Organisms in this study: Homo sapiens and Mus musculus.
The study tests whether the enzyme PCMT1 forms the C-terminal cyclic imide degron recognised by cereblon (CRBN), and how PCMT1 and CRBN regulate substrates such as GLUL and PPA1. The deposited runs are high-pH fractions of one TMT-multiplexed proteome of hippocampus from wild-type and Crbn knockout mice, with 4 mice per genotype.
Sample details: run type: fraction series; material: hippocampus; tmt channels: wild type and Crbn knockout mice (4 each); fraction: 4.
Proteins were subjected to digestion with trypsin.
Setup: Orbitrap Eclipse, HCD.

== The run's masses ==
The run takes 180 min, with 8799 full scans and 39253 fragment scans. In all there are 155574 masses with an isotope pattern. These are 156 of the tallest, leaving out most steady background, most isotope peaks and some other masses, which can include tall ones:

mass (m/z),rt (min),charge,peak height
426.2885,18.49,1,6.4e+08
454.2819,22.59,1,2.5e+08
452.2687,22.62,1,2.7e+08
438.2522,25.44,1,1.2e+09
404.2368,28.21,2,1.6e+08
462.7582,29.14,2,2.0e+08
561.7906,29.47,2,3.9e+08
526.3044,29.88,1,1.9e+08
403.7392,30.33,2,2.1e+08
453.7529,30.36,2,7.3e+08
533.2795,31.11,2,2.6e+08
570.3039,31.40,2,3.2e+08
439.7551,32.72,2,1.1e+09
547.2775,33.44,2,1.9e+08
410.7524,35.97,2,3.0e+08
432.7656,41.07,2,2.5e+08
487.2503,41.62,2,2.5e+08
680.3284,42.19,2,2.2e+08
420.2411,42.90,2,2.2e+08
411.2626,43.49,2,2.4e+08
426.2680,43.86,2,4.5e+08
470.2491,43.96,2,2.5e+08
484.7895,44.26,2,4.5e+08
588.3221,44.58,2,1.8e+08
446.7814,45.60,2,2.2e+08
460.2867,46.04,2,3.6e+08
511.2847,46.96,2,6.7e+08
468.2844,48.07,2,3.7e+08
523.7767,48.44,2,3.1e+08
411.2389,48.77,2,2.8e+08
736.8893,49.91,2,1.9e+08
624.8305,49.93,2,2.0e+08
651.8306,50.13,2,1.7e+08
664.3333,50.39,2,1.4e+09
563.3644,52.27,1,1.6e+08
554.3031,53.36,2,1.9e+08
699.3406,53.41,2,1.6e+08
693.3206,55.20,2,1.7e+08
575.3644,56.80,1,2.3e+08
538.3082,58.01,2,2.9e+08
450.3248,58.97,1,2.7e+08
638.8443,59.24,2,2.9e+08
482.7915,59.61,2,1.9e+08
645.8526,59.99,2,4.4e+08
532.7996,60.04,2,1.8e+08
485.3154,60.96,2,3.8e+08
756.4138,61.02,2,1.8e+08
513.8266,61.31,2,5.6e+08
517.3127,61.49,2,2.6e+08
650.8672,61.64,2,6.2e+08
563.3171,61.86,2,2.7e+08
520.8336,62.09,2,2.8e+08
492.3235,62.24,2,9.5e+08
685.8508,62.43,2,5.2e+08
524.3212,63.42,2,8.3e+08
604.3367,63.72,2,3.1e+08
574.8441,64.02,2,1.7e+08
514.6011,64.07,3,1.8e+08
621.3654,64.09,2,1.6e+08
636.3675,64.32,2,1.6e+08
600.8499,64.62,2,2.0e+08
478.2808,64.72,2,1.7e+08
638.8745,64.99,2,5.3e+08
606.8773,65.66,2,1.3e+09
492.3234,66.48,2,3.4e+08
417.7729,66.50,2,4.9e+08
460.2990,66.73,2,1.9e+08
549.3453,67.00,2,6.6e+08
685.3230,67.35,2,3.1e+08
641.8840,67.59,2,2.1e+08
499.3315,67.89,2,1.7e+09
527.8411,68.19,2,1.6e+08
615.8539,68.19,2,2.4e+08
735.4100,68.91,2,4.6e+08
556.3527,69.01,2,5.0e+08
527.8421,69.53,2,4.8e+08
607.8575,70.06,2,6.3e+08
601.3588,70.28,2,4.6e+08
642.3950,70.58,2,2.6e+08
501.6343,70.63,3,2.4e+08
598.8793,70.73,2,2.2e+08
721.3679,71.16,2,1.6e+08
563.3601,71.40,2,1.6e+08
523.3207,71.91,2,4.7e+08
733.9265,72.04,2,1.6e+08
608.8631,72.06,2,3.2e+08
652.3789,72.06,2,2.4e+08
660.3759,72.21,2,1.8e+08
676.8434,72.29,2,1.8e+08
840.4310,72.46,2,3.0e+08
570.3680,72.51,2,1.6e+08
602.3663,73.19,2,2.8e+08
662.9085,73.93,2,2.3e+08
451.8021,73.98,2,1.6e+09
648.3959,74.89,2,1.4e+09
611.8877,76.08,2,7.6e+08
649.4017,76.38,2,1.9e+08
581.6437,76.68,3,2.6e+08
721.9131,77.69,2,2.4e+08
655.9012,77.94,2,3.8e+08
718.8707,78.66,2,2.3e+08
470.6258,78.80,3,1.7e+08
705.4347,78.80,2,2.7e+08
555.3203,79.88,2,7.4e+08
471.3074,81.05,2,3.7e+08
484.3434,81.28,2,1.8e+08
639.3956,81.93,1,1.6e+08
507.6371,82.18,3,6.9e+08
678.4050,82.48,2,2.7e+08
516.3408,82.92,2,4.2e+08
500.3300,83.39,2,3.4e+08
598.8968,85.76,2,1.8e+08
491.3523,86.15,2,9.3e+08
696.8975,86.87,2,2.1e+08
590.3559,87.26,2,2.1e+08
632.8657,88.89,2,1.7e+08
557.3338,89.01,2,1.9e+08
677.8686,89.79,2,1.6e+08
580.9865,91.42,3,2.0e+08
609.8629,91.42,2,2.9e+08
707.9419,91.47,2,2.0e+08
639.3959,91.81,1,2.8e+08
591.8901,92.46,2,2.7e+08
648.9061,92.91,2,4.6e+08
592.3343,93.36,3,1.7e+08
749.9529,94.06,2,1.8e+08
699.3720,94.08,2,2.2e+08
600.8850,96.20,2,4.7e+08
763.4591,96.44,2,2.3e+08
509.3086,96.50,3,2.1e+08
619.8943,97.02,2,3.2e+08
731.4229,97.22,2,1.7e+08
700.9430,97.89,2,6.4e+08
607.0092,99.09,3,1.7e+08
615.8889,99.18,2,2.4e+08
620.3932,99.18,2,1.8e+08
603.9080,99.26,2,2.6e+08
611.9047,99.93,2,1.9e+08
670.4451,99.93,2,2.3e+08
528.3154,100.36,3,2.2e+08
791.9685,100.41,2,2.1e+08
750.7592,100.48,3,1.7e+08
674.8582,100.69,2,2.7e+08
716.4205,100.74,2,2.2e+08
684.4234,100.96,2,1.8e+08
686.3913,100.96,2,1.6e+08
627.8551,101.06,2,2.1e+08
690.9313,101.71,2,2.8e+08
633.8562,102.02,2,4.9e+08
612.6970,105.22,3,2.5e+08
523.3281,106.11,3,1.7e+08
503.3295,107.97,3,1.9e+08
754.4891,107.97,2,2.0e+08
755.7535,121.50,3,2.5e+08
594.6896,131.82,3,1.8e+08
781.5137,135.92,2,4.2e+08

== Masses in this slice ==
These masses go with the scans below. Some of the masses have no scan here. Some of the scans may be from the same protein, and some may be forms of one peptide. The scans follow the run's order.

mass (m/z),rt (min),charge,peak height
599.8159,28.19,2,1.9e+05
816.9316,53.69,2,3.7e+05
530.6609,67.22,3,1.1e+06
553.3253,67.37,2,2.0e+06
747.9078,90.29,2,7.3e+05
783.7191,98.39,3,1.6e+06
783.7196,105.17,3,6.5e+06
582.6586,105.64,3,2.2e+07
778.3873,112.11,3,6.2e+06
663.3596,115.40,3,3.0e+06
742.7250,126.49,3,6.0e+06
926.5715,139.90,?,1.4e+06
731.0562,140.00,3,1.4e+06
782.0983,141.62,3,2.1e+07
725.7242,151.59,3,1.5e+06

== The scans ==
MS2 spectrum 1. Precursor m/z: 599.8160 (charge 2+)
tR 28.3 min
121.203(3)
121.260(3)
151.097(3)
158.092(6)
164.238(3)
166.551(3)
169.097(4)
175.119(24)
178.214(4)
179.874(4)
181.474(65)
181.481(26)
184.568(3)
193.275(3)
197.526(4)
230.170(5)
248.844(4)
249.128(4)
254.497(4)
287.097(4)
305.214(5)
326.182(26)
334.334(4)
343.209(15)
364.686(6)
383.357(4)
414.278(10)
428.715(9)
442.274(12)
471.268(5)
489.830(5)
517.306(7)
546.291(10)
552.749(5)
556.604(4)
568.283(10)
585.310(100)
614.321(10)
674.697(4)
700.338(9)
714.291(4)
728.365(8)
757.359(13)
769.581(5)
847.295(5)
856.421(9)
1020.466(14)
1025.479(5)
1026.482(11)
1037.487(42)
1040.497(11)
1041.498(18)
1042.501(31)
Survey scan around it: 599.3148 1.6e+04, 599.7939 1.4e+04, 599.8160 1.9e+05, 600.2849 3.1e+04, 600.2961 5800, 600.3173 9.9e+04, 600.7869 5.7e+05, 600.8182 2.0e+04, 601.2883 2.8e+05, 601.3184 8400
Ranking:
- [+304.2071]-HGN[+0.9840]NQPAR | almost certain
Fragment annotation:
  158.092 y1-NH3
  169.097 int(PA)
  175.119 y1
  287.097 int(GN[+0.9840]N)
  305.214 tag ion
  326.182 y3-NH3
  343.209 y3
  364.686 b4++
  414.278 a1
  428.715 b5++
  442.274 b1
  471.268 y4
  568.283 y5-NH3
  585.310 y5
  614.321 b3
  700.338 y6
  728.365 b4
  757.359 y7
  856.421 b5

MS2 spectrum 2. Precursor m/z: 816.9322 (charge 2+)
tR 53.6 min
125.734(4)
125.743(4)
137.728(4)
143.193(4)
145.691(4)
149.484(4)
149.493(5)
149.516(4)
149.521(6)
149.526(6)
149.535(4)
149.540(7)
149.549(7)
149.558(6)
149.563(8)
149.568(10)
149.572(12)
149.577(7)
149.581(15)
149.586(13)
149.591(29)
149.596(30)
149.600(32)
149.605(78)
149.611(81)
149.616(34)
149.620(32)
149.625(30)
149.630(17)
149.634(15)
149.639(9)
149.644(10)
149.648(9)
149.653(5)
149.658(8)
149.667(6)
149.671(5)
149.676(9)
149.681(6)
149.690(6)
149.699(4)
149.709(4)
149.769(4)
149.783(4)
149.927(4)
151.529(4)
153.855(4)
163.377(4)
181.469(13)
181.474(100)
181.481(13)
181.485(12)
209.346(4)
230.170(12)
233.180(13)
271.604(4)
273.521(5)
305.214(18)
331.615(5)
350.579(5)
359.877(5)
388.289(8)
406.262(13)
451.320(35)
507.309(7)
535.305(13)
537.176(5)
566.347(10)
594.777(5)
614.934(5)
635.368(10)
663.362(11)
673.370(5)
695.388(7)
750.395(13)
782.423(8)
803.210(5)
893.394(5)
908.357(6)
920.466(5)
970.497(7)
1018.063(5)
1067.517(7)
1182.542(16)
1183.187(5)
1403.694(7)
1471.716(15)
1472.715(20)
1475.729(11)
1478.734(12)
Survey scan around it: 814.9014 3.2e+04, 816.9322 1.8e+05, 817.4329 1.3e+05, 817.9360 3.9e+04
Ranking:
- [+304.2071]-TEQSTSEDK[+304.2071] | highly likely
Fragment annotation:
  305.214 tag ion
  406.262 b1
  451.320 y1
  507.309 a2
  535.305 b2
  566.347 y2
  635.368 a3
  663.362 b3
  695.388 y3
  750.395 b4
  782.423 y4
  920.466 b6-H2O
  970.497 y6
  1067.517 b7
  1182.542 b8

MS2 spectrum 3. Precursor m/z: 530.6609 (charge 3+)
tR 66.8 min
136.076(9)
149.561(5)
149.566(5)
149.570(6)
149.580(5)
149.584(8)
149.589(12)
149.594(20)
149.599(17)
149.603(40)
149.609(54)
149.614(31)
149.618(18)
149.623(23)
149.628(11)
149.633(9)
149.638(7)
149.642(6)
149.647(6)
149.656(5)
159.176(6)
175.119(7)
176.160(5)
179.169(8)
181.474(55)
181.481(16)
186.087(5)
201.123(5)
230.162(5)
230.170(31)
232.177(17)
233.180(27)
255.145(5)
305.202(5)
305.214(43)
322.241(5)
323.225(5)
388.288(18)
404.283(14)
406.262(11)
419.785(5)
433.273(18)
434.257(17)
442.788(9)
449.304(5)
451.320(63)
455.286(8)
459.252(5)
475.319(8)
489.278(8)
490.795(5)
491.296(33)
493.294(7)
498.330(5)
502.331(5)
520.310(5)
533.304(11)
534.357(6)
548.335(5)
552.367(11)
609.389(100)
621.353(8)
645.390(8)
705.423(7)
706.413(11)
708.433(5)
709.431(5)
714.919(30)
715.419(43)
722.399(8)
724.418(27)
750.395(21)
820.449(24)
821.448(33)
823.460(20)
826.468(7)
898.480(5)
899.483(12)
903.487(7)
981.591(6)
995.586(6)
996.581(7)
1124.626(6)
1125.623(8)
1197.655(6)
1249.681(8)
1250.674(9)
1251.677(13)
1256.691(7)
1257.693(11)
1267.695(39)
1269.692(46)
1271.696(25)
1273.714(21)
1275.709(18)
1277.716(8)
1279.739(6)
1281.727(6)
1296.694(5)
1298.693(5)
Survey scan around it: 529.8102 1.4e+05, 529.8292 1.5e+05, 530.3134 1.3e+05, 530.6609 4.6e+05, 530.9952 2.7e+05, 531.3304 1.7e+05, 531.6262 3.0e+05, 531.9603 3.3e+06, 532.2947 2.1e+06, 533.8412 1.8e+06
Ranking: unknown

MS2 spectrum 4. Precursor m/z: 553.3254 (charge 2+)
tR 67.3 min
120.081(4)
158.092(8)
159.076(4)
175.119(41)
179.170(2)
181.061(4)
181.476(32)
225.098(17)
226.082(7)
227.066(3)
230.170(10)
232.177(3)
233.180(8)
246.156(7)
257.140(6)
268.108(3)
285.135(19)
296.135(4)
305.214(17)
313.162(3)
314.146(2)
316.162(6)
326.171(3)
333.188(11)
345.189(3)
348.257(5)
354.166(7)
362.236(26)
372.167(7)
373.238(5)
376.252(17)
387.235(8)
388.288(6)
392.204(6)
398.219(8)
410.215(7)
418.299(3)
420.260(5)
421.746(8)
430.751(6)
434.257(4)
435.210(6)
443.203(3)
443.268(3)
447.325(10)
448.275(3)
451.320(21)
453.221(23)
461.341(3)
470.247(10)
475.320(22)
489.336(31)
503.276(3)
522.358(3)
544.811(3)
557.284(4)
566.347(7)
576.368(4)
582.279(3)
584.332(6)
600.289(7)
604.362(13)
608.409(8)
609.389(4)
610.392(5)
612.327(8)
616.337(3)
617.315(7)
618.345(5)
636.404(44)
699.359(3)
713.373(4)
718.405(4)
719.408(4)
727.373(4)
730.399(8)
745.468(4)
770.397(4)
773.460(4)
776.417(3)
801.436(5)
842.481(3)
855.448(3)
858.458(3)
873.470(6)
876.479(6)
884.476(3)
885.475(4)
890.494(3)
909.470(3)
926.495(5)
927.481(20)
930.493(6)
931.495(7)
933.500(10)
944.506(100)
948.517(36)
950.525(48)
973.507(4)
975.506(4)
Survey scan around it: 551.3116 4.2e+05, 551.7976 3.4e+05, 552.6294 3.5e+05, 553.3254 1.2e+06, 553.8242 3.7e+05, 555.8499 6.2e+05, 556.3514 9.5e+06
Ranking:
- [+304.2071]-ALFHSAR | almost certain
Fragment annotation:
  120.081 imm(F)
  158.092 y1-NH3
  175.119 y1
  246.156 y2
  296.135 int(HSA)
  305.214 tag ion
  316.162 y3-NH3
  333.188 y3
  348.257 a1
  372.167 int(FHS)
  376.252 b1
  387.235 b4++
  398.219 int(LFH)
  421.746 b5-H2O++
  430.751 b5++
  443.203 int(FHSA)
  453.221 y4-NH3
  461.341 a2
  470.247 y4
  489.336 b2
  544.811 precursor-NH3++
  600.289 y5-NH3
  608.409 a3
  617.315 y5
  636.404 b3
  713.373 y6-NH3
  730.399 y6
  745.468 a4
  773.460 b4
  842.481 b5-H2O

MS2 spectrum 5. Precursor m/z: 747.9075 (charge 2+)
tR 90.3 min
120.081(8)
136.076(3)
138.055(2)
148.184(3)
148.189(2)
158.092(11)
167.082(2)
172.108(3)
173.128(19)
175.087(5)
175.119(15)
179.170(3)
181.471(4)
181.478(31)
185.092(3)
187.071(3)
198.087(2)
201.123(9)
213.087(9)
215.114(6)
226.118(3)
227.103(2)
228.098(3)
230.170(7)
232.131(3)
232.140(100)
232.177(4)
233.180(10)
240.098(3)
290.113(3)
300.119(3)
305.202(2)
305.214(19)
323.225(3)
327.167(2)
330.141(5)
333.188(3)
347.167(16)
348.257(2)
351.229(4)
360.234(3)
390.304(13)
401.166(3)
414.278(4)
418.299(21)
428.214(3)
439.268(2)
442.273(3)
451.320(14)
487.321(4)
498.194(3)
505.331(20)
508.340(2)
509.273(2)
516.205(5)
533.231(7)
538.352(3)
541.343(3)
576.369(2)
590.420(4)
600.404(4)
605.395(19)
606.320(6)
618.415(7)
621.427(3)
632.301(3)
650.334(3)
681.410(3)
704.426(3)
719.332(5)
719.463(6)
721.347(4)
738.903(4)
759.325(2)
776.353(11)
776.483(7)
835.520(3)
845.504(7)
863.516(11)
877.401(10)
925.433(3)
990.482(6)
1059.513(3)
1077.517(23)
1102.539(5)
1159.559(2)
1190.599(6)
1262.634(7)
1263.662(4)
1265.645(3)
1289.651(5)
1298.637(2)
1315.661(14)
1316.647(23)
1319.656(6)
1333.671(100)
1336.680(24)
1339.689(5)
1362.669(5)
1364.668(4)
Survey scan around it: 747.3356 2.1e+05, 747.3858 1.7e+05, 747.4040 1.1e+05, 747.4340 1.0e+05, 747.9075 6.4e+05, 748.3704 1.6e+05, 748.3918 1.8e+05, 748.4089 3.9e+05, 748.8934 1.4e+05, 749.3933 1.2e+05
Ranking:
- [+304.2071]-LSITGSVGEN[+0.9840]GR | almost certain
Fragment annotation:
  158.092 y1-NH3
  173.128 int(SI-CO)
  175.119 y1
  187.071 int(GE)
  201.123 int(SI)
  215.114 y2-NH3
  232.140 y2
  305.214 tag ion
  330.141 y3-NH3
  347.167 y3
  390.304 a1
  401.166 int(VGEN[+0.9840])
  418.299 b1
  487.321 b2-H2O
  505.331 b2
  516.205 y5-NH3
  533.231 y5
  590.420 a3
  600.404 b3-H2O
  618.415 b3
  632.301 y6
  719.332 y7
  719.463 b4
  738.903 precursor-H2O++
  759.325 y8-NH3
  776.353 y8
  776.483 b5
  835.520 a6
  845.504 b6-H2O
  863.516 b6
  877.401 y9
  990.482 y10
  1059.513 y11-H2O
  1077.517 y11

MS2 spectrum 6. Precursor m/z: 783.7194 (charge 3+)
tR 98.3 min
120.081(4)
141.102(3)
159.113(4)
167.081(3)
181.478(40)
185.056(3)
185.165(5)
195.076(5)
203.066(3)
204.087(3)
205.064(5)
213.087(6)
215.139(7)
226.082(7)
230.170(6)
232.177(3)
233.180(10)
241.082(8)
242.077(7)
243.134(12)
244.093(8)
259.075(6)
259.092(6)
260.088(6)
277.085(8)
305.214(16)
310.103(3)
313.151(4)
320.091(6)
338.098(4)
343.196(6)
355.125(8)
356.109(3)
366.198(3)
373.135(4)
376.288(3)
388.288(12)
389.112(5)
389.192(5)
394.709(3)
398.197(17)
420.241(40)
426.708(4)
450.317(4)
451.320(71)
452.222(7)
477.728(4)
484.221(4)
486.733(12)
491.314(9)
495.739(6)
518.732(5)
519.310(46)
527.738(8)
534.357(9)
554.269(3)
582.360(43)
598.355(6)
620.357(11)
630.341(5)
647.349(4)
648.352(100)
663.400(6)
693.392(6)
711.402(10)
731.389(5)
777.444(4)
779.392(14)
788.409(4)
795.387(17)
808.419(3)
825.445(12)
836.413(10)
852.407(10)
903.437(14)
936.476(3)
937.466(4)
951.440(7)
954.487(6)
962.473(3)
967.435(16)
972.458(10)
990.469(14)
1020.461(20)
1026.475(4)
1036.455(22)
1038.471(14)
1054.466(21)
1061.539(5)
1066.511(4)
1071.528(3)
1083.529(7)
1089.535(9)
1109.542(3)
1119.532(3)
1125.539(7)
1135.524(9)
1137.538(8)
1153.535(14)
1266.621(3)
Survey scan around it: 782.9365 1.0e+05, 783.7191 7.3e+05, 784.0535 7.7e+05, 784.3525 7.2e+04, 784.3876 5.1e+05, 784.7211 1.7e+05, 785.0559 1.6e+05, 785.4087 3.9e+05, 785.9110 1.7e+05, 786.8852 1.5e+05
Ranking:
- [+304.2071]-DVEM[+15.9949]GN[+0.9840]SVIEENEMK[+304.2071] | almost certain
Fragment annotation:
  185.056 int(N[+0.9840]S-H2O)
  203.066 int(N[+0.9840]S)
  205.064 int(M[+15.9949]G)
  215.139 int(IE-CO)
  226.082 int(EN-H2O)
  241.082 int(EE-H2O)
  242.077 int(GN[+0.9840]S-H2O)
  243.134 int(IE)
  244.093 int(EN)
  259.075 int(EM[+15.9949]-H2O)
  259.092 int(EE)
  260.088 int(GN[+0.9840]S)
  277.085 int(EM[+15.9949])
  305.214 tag ion
  320.091 int(M[+15.9949]GN[+0.9840])
  355.125 int(EEN-H2O)
  373.135 int(EEN)
  420.241 b1
  451.320 y1
  491.314 a2
  519.310 b2
  582.360 y2
  620.357 a3
  630.341 b3-H2O
  648.352 b3
  693.392 y3-H2O
  711.402 y3
  731.389 b4-CH4SO
  788.409 b5-CH4SO
  795.387 b4
  808.419 y4-NH3
  825.445 y4
  852.407 b5
  903.437 b6-CH4SO
  936.476 y5-H2O
  937.466 y5-NH3
  954.487 y5
  967.435 b6
  990.469 b7-CH4SO
  1026.475 a7
  1036.455 b7-H2O
  1054.466 b7
  1066.511 y6-NH3
  1083.529 y6
  1089.535 b8-CH4SO
  1125.539 a8
  1135.524 b8-H2O
  1153.535 b8
  1266.621 b9

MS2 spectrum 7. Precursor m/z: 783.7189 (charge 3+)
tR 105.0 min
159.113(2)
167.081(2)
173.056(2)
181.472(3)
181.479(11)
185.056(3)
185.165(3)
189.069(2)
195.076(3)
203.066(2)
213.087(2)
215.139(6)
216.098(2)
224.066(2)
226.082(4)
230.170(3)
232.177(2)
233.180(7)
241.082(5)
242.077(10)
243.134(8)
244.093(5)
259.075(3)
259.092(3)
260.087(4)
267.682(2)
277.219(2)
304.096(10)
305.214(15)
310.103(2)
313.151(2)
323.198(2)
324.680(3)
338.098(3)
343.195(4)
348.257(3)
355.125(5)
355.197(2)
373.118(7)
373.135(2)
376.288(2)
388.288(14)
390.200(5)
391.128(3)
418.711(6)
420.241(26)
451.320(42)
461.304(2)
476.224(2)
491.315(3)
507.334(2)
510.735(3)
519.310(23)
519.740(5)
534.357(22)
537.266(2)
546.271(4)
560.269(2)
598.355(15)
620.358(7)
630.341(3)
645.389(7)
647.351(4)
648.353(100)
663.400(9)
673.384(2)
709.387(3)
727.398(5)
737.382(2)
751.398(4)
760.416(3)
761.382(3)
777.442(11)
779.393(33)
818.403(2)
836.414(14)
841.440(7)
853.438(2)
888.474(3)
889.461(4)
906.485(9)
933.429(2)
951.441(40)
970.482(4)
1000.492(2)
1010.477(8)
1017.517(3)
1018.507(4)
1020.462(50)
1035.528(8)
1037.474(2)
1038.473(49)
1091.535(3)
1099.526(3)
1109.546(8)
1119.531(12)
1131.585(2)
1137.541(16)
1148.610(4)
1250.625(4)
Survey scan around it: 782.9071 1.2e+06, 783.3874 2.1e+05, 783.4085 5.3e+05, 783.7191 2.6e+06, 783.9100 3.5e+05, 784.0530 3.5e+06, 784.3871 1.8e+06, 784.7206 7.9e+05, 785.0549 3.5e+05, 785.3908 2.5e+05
The same precursor as scan 6, but 7 min later. A modification may sit on another residue here, which would move the fragments between the two sites. Shared peaks include that scan's b1, b2, b3 and y1.
Ranking:
- [+304.2071]-DVEMGN[+0.9840]SVIEENEM[+15.9949]K[+304.2071] | almost certain
Fragment annotation:
  173.056 int(GN[+0.9840])
  185.056 int(N[+0.9840]S-H2O)
  189.069 int(MG)
  203.066 int(N[+0.9840]S)
  215.139 int(IE-CO)
  216.098 int(EN-CO)
  226.082 int(EN-H2O)
  241.082 int(EE-H2O)
  242.077 int(GN[+0.9840]S-H2O)
  243.134 int(IE)
  244.093 int(EN)
  259.092 int(EE)
  260.087 int(GN[+0.9840]S)
  304.096 int(MGN[+0.9840])
  305.214 tag ion
  355.125 int(EEN-H2O)
  355.197 y3-H2O++
  373.118 int(NEM[+15.9949]-H2O)
  373.135 int(EEN)
  391.128 int(NEM[+15.9949])
  420.241 b1
  451.320 y1
  491.315 a2
  519.310 b2
  534.357 y2-CH4SO
  598.355 y2
  620.358 a3
  630.341 b3-H2O
  648.353 b3
  663.400 y3-CH4SO
  709.387 y3-H2O
  727.398 y3
  751.398 a4
  761.382 b4-H2O
  777.442 y4-CH4SO
  779.393 b4
  818.403 b5-H2O
  836.414 b5
  841.440 y4
  906.485 y5-CH4SO
  933.429 b6-H2O
  951.441 b6
  970.482 y5
  1010.477 a7
  1020.462 b7-H2O
  1035.528 y6-CH4SO
  1038.473 b7
  1099.526 y6
  1109.546 a8
  1119.531 b8-H2O
  1137.541 b8
  1148.610 y7-CH4SO
  1250.625 b9

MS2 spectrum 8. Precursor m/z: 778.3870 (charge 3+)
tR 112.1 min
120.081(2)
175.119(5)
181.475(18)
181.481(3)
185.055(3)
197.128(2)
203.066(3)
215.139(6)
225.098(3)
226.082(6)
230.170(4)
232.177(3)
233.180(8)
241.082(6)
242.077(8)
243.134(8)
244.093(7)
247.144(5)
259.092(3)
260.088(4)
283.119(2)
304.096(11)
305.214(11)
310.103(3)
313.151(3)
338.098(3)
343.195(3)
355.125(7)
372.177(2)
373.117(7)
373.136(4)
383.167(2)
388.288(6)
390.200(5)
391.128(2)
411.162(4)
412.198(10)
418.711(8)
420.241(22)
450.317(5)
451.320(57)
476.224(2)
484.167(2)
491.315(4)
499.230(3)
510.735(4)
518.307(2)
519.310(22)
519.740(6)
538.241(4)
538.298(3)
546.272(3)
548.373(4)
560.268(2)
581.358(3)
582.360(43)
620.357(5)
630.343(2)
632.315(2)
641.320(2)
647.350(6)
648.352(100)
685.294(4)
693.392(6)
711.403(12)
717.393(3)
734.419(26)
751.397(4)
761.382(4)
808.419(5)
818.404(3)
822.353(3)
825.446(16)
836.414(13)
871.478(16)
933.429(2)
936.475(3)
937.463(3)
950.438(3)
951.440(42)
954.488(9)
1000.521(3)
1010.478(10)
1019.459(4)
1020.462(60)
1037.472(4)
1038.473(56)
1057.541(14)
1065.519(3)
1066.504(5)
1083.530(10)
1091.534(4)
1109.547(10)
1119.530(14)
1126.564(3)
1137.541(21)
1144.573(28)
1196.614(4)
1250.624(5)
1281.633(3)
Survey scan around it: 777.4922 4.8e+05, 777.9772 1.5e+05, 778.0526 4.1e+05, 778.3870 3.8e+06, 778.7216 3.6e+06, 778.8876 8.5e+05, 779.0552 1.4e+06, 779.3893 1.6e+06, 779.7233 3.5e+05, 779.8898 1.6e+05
Against scan 7, the neutral mass is about 16.00 Da lighter. Recurring here: that scan's b2, b3, b5, b6, b7, b8, b9 and y1. Moved by the same mass: that scan's y2 to 582.360, y3 to 711.403, y4 to 825.446, y5 to 954.488, y6 to 1083.530.
Ranking:
- [+304.2071]-DVEMGN[+0.9840]SVIEENEMK[+304.2071] | almost certain
Fragment annotation:
  185.055 int(N[+0.9840]S-H2O)
  203.066 int(N[+0.9840]S)
  215.139 int(IE-CO)
  226.082 int(EN-H2O)
  241.082 int(EE-H2O)
  242.077 int(GN[+0.9840]S-H2O)
  243.134 int(IE)
  244.093 int(EN)
  259.092 int(EE)
  260.088 int(GN[+0.9840]S)
  304.096 int(MGN[+0.9840])
  305.214 tag ion
  355.125 int(EEN-H2O)
  372.177 int(IEE)
  373.136 int(EEN)
  391.128 int(MGN[+0.9840]S)
  420.241 b1
  451.320 y1
  491.315 a2
  519.310 b2
  582.360 y2
  620.357 a3
  630.343 b3-H2O
  648.352 b3
  693.392 y3-H2O
  711.403 y3
  761.382 b4-H2O
  808.419 y4-NH3
  818.404 b5-H2O
  825.446 y4
  836.414 b5
  933.429 b6-H2O
  936.475 y5-H2O
  937.463 y5-NH3
  951.440 b6
  954.488 y5
  1010.478 a7
  1020.462 b7-H2O
  1038.473 b7
  1065.519 y6-H2O
  1066.504 y6-NH3
  1083.530 y6
  1109.547 a8
  1119.530 b8-H2O
  1137.541 b8
  1196.614 y7
  1250.624 b9

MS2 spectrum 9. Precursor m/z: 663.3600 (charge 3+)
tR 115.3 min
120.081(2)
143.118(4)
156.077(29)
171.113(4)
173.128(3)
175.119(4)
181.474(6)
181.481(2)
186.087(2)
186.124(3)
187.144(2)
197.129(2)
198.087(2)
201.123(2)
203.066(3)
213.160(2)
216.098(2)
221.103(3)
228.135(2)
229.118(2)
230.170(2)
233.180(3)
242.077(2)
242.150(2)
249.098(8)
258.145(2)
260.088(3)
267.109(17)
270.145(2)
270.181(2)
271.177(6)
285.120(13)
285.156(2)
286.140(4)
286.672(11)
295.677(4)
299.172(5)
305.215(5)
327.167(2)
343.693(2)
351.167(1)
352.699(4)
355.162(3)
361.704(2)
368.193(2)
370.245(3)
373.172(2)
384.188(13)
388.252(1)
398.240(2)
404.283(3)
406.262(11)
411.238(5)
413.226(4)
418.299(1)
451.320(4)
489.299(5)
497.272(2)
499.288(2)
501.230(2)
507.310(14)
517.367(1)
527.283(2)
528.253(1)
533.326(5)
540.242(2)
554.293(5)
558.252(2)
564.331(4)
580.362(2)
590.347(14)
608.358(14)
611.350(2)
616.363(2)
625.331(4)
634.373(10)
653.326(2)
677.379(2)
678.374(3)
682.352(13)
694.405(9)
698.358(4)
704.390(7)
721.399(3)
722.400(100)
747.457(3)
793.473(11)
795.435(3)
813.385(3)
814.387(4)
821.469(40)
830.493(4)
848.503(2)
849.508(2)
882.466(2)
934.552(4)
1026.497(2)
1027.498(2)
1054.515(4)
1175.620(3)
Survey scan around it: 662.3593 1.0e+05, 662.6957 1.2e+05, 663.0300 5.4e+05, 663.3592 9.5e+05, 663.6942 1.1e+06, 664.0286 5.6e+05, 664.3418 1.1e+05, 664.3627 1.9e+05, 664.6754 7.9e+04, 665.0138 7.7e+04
Ranking:
- [+304.2071]-TTTNVLGDSLGAGIVEH | almost certain
Fragment annotation:
  143.118 int(LG-CO)
  156.077 y1
  171.113 int(LG)
  173.128 int(SL-CO)
  186.087 int(GAG)
  198.087 int(TN-H2O)
  201.123 int(SL)
  203.066 int(DS)
  213.160 int(VL)
  216.098 int(TN)
  229.118 int(VE)
  242.077 int(GDS-H2O)
  242.150 int(LGA)
  258.145 int(SLG)
  260.088 int(GDS)
  267.109 y2-H2O
  270.181 int(VLG)
  285.120 y2
  286.140 int(LGD)
  299.172 int(LGAG)
  305.215 tag ion
  373.172 int(LGDS)
  384.188 y3
  406.262 b1
  489.299 b2-H2O
  497.272 y4
  507.310 b2
  554.293 y5
  580.362 a3
  590.347 b3-H2O
  608.358 b3
  625.331 y6
  682.352 y7
  694.405 a4
  704.390 b4-H2O
  722.400 b4
  793.473 a5
  795.435 y8
  821.469 b5
  882.466 y9
  934.552 b6
  1054.515 y11
  1175.620 b9-H2O

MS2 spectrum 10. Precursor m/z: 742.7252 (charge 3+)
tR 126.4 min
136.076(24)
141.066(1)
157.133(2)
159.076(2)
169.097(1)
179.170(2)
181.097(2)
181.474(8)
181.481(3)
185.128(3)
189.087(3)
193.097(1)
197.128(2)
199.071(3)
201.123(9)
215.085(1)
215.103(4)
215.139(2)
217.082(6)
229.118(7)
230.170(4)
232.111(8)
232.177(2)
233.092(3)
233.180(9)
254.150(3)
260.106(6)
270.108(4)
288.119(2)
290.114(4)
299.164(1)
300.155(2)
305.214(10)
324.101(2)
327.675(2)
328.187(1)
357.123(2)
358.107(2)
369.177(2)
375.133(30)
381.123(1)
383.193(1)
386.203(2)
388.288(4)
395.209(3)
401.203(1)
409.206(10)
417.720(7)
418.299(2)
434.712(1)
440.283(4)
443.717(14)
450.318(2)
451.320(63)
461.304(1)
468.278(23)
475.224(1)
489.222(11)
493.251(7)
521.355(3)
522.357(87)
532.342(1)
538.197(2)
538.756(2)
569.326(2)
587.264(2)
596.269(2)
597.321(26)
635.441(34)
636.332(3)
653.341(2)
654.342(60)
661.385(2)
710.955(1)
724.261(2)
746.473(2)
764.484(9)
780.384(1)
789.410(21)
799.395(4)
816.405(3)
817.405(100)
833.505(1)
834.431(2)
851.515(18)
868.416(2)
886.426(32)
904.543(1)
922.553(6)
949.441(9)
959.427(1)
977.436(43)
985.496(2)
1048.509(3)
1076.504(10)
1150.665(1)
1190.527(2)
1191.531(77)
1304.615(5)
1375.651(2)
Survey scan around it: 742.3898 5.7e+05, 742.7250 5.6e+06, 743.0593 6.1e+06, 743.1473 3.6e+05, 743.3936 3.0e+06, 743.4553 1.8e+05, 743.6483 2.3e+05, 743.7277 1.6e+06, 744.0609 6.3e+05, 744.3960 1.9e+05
Ranking:
- [+304.2071]-YEGYC[+57.0215]VDLASEIAK[+304.2071] | almost certain
Fragment annotation:
  136.076 imm(Y)
  141.066 int(AS-H2O)
  157.133 int(LA-CO)
  159.076 int(AS)
  185.128 int(LA)
  189.087 int(SE-CO)
  199.071 int(SE-H2O)
  201.123 int(DL-CO)
  215.103 int(VD)
  217.082 int(SE)
  229.118 int(DL)
  232.111 int(C[+57.0215]V-CO)
  260.106 int(C[+57.0215]V)
  270.108 int(ASE-H2O)
  288.119 int(ASE)
  300.155 int(DLA)
  305.214 tag ion
  324.101 int(YC[+57.0215])
  328.187 int(VDL)
  375.133 int(C[+57.0215]VD)
  381.123 int(GYC[+57.0215])
  401.203 int(LASE)
  440.283 a1
  451.320 y1
  468.278 b1
  522.357 y2
  538.197 int(YC[+57.0215]VD)
  569.326 a2
  597.321 b2
  635.441 y3
  636.332 b3-H2O
  654.342 b3
  746.473 y4-H2O
  764.484 y4
  789.410 a4
  799.395 b4-H2O
  817.405 b4
  833.505 y5-H2O
  851.515 y5
  904.543 y6-H2O
  922.553 y6
  949.441 a5
  959.427 b5-H2O
  977.436 b5
  1048.509 a6
  1076.504 b6
  1150.665 y8
  1191.531 b7
  1304.615 b8
  1375.651 b9

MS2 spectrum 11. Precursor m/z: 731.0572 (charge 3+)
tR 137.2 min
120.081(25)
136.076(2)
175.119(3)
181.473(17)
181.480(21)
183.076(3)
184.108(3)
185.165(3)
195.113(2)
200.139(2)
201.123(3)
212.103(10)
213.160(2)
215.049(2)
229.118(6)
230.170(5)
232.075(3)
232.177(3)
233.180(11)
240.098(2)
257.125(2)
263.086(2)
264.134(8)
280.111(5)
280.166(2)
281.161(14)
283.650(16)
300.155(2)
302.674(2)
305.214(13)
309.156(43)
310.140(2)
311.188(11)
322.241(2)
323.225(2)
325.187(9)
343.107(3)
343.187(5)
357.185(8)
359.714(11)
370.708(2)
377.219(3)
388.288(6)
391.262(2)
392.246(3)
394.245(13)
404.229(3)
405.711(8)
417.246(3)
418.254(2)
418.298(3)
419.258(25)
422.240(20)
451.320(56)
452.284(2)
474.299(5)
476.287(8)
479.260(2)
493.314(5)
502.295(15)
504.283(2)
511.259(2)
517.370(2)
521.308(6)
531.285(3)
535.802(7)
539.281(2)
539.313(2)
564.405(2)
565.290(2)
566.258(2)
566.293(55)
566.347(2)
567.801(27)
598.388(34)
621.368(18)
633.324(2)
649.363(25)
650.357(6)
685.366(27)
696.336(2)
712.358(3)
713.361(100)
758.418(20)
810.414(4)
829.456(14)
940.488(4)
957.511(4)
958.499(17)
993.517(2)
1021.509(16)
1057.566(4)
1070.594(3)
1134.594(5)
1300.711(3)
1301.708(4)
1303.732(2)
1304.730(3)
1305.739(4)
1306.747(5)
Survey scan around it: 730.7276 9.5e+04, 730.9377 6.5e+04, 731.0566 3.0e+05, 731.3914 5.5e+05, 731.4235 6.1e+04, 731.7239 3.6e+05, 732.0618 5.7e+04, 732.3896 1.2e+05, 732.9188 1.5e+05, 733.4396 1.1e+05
Ranking:
- [+304.2071]-NM[+15.9949]FPPNLVEAC[+57.0215]FK[+304.2071] | almost certain
Fragment annotation:
  120.081 imm(F)
  184.108 int(PN-CO)
  185.165 int(LV-CO)
  195.113 int(PP)
  201.123 int(VE-CO)
  212.103 int(PN)
  213.160 int(LV)
  229.118 int(VE)
  232.075 int(AC[+57.0215])
  300.155 int(VEA)
  305.214 tag ion
  309.156 int(PPN)
  325.187 int(PNL)
  391.262 a1
  419.258 b1
  422.240 int(PPNL)
  451.320 y1
  502.295 b2-CH4SO
  521.308 int(PPNLV)
  566.293 b2
  598.388 y2
  649.363 b3-CH4SO
  685.366 a3
  696.336 b3-NH3
  713.361 b3
  758.418 y3
  810.414 b4
  829.456 y4
  940.488 y5-H2O
  957.511 b6-CH4SO
  958.499 y5
  993.517 a6
  1021.509 b6
  1057.566 y6
  1070.594 b7-CH4SO
  1134.594 b7

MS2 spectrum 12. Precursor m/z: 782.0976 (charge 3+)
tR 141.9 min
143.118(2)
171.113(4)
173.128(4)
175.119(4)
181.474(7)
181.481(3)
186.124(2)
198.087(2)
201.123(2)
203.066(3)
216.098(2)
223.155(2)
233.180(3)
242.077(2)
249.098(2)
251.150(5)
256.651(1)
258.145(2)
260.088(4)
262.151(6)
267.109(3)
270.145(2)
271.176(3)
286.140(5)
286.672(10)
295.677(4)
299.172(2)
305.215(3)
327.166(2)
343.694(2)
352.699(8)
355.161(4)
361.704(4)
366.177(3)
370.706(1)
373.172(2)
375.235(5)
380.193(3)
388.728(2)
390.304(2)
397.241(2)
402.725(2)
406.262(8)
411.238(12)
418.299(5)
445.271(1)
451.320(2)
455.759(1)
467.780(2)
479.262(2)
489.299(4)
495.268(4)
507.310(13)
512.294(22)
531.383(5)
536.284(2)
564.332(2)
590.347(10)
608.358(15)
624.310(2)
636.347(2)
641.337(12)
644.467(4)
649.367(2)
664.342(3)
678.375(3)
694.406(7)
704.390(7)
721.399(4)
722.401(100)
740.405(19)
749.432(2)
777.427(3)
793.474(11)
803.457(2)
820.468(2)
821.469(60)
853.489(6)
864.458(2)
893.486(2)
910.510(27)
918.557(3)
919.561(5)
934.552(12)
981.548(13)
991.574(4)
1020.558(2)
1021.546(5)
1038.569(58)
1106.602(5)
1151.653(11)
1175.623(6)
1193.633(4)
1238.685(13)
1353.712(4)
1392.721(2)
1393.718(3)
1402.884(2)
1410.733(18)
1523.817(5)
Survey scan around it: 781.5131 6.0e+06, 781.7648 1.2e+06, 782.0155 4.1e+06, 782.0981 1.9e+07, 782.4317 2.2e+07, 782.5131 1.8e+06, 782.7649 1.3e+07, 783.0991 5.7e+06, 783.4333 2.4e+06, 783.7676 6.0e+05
Relative to scan 9, the neutral mass is about 356.21 Da heavier. Shared peaks include that scan's b1, b2, b3, b4, b5 and b6. Moved by the same mass: that scan's y1 to 512.294 (y4 here), y2 to 641.337 (y5 here), y3 to 740.405 (y6 here), y4 to 853.489 (y7 here), y5 to 910.510 (y8 here).
Ranking:
- [+304.2071]-TTTNVLGDSLGAGIVEHLSR | almost certain
Fragment annotation:
  143.118 int(LG-CO)
  171.113 int(LG)
  173.128 int(SL-CO)
  175.119 y1
  198.087 int(TN-H2O)
  201.123 int(SL)
  203.066 int(DS)
  216.098 int(TN)
  223.155 int(HL-CO)
  242.077 int(GDS-H2O)
  249.098 int(EH-H2O)
  251.150 int(HL)
  256.651 y4++
  258.145 int(SLG)
  260.088 int(GDS)
  262.151 y2
  267.109 int(EH)
  286.140 int(LGD)
  299.172 int(LGAG)
  305.215 tag ion
  361.704 y6-H2O++
  366.177 int(VEH)
  370.706 y6++
  373.172 int(LGDS)
  375.235 y3
  380.193 int(EHL)
  406.262 b1
  455.759 y8++
  479.262 int(IVEH)
  489.299 b2-H2O
  495.268 y4-NH3
  507.310 b2
  512.294 y4
  590.347 b3-H2O
  608.358 b3
  624.310 y5-NH3
  641.337 y5
  694.406 a4
  704.390 b4-H2O
  722.401 b4
  740.405 y6
  793.474 a5
  803.457 b5-H2O
  821.469 b5
  853.489 y7
  893.486 y8-NH3
  910.510 y8
  934.552 b6
  981.548 y9
  991.574 b7
  1020.558 y10-H2O
  1021.546 y10-NH3
  1038.569 y10
  1106.602 b8
  1151.653 y11
  1175.623 b9-H2O
  1193.633 b9
  1238.685 y12
  1353.712 y13
  1392.721 y14-H2O
  1393.718 y14-NH3
  1410.733 y14
  1523.817 y15

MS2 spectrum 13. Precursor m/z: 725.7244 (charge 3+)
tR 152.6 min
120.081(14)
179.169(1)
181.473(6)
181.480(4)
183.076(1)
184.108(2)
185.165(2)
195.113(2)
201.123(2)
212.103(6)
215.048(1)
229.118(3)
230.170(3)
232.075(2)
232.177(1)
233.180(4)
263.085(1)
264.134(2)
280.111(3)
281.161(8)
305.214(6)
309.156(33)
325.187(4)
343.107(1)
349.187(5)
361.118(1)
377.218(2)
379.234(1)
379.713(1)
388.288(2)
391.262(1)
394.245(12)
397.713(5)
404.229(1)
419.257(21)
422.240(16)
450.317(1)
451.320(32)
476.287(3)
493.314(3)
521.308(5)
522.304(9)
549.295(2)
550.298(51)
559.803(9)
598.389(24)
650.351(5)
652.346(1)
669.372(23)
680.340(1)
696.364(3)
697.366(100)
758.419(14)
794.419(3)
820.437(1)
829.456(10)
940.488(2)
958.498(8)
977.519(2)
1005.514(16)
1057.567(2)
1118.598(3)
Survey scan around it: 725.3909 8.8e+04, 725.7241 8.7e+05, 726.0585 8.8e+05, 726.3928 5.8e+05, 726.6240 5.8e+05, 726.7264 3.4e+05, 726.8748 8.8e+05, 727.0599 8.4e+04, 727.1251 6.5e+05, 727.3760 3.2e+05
Against scan 11, the neutral mass is about 16.00 Da lighter. Shared peaks include scan 11's b1, y1, y2, y3, y4, y5 and y6. Moved by the same mass: scan 11's b2 to 550.298, b3 to 697.366, b4 to 794.419, b6 to 1005.514, b7 to 1118.598.
Ranking:
- [+304.2071]-NMFPPNLVEAC[+57.0215]FK[+304.2071] | almost certain
Fragment annotation:
  120.081 imm(F)
  184.108 int(PN-CO)
  195.113 int(PP)
  201.123 int(VE-CO)
  212.103 int(PN)
  229.118 int(VE)
  232.075 int(AC[+57.0215])
  305.214 tag ion
  309.156 int(PPN)
  325.187 int(PNL)
  343.107 int(EAC[+57.0215]-H2O)
  361.118 int(EAC[+57.0215])
  379.713 y3++
  391.262 a1
  419.257 b1
  422.240 int(PPNL)
  451.320 y1
  521.308 int(PPNLV)
  522.304 a2
  550.298 b2
  598.389 y2
  650.351 int(PPNLVE)
  669.372 a3
  680.340 b3-NH3
  697.366 b3
  758.419 y3
  794.419 b4
  829.456 y4
  940.488 y5-H2O
  958.498 y5
  977.519 a6
  1005.514 b6
  1057.567 y6
  1118.598 b7

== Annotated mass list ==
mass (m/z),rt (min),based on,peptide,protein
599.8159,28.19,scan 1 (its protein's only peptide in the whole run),[+304.2071]-HGN[+0.9840]NQPAR,Abi1 (rests on one peptide)
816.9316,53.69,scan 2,[+304.2071]-TEQSTSEDK[+304.2071],Slk
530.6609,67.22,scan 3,unlabelled,-
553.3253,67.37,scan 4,[+304.2071]-ALFHSAR,Cryz (or a close relative)
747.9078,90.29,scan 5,[+304.2071]-LSITGSVGEN[+0.9840]GR,Gria4
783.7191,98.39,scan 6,[+304.2071]-DVEM[+15.9949]GN[+0.9840]SVIEENEMK[+304.2071],Slc1a3
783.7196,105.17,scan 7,[+304.2071]-DVEMGN[+0.9840]SVIEENEM[+15.9949]K[+304.2071],Slc1a3
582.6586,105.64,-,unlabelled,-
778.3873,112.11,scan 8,[+304.2071]-DVEMGN[+0.9840]SVIEENEMK[+304.2071],Slc1a3
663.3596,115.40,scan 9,[+304.2071]-TTTNVLGDSLGAGIVEH,Slc1a3
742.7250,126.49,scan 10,[+304.2071]-YEGYC[+57.0215]VDLASEIAK[+304.2071],Gria4
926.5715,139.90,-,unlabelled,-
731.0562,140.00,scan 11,[+304.2071]-NM[+15.9949]FPPNLVEAC[+57.0215]FK[+304.2071],Slc1a3 (or a close relative)
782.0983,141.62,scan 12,[+304.2071]-TTTNVLGDSLGAGIVEHLSR,Slc1a3
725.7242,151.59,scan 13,[+304.2071]-NMFPPNLVEAC[+57.0215]FK[+304.2071],Slc1a3 (or a close relative)

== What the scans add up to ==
- Scans 5 and 10: 2 peptides of Glutamate receptor 4 (Gria4, Q9Z2W8). These scans cover residues 443-456 and 861-872 of its 902 residues.
- Scans 6, 7, 8, 9, 11, 12 and 13: 4 peptides of Excitatory amino acid transporter 1 (Slc1a3, P56564). These scans cover residues 176-188, 480-499 and 506-520 of its 543 residues. 1 of the peptides could also come from a close relative.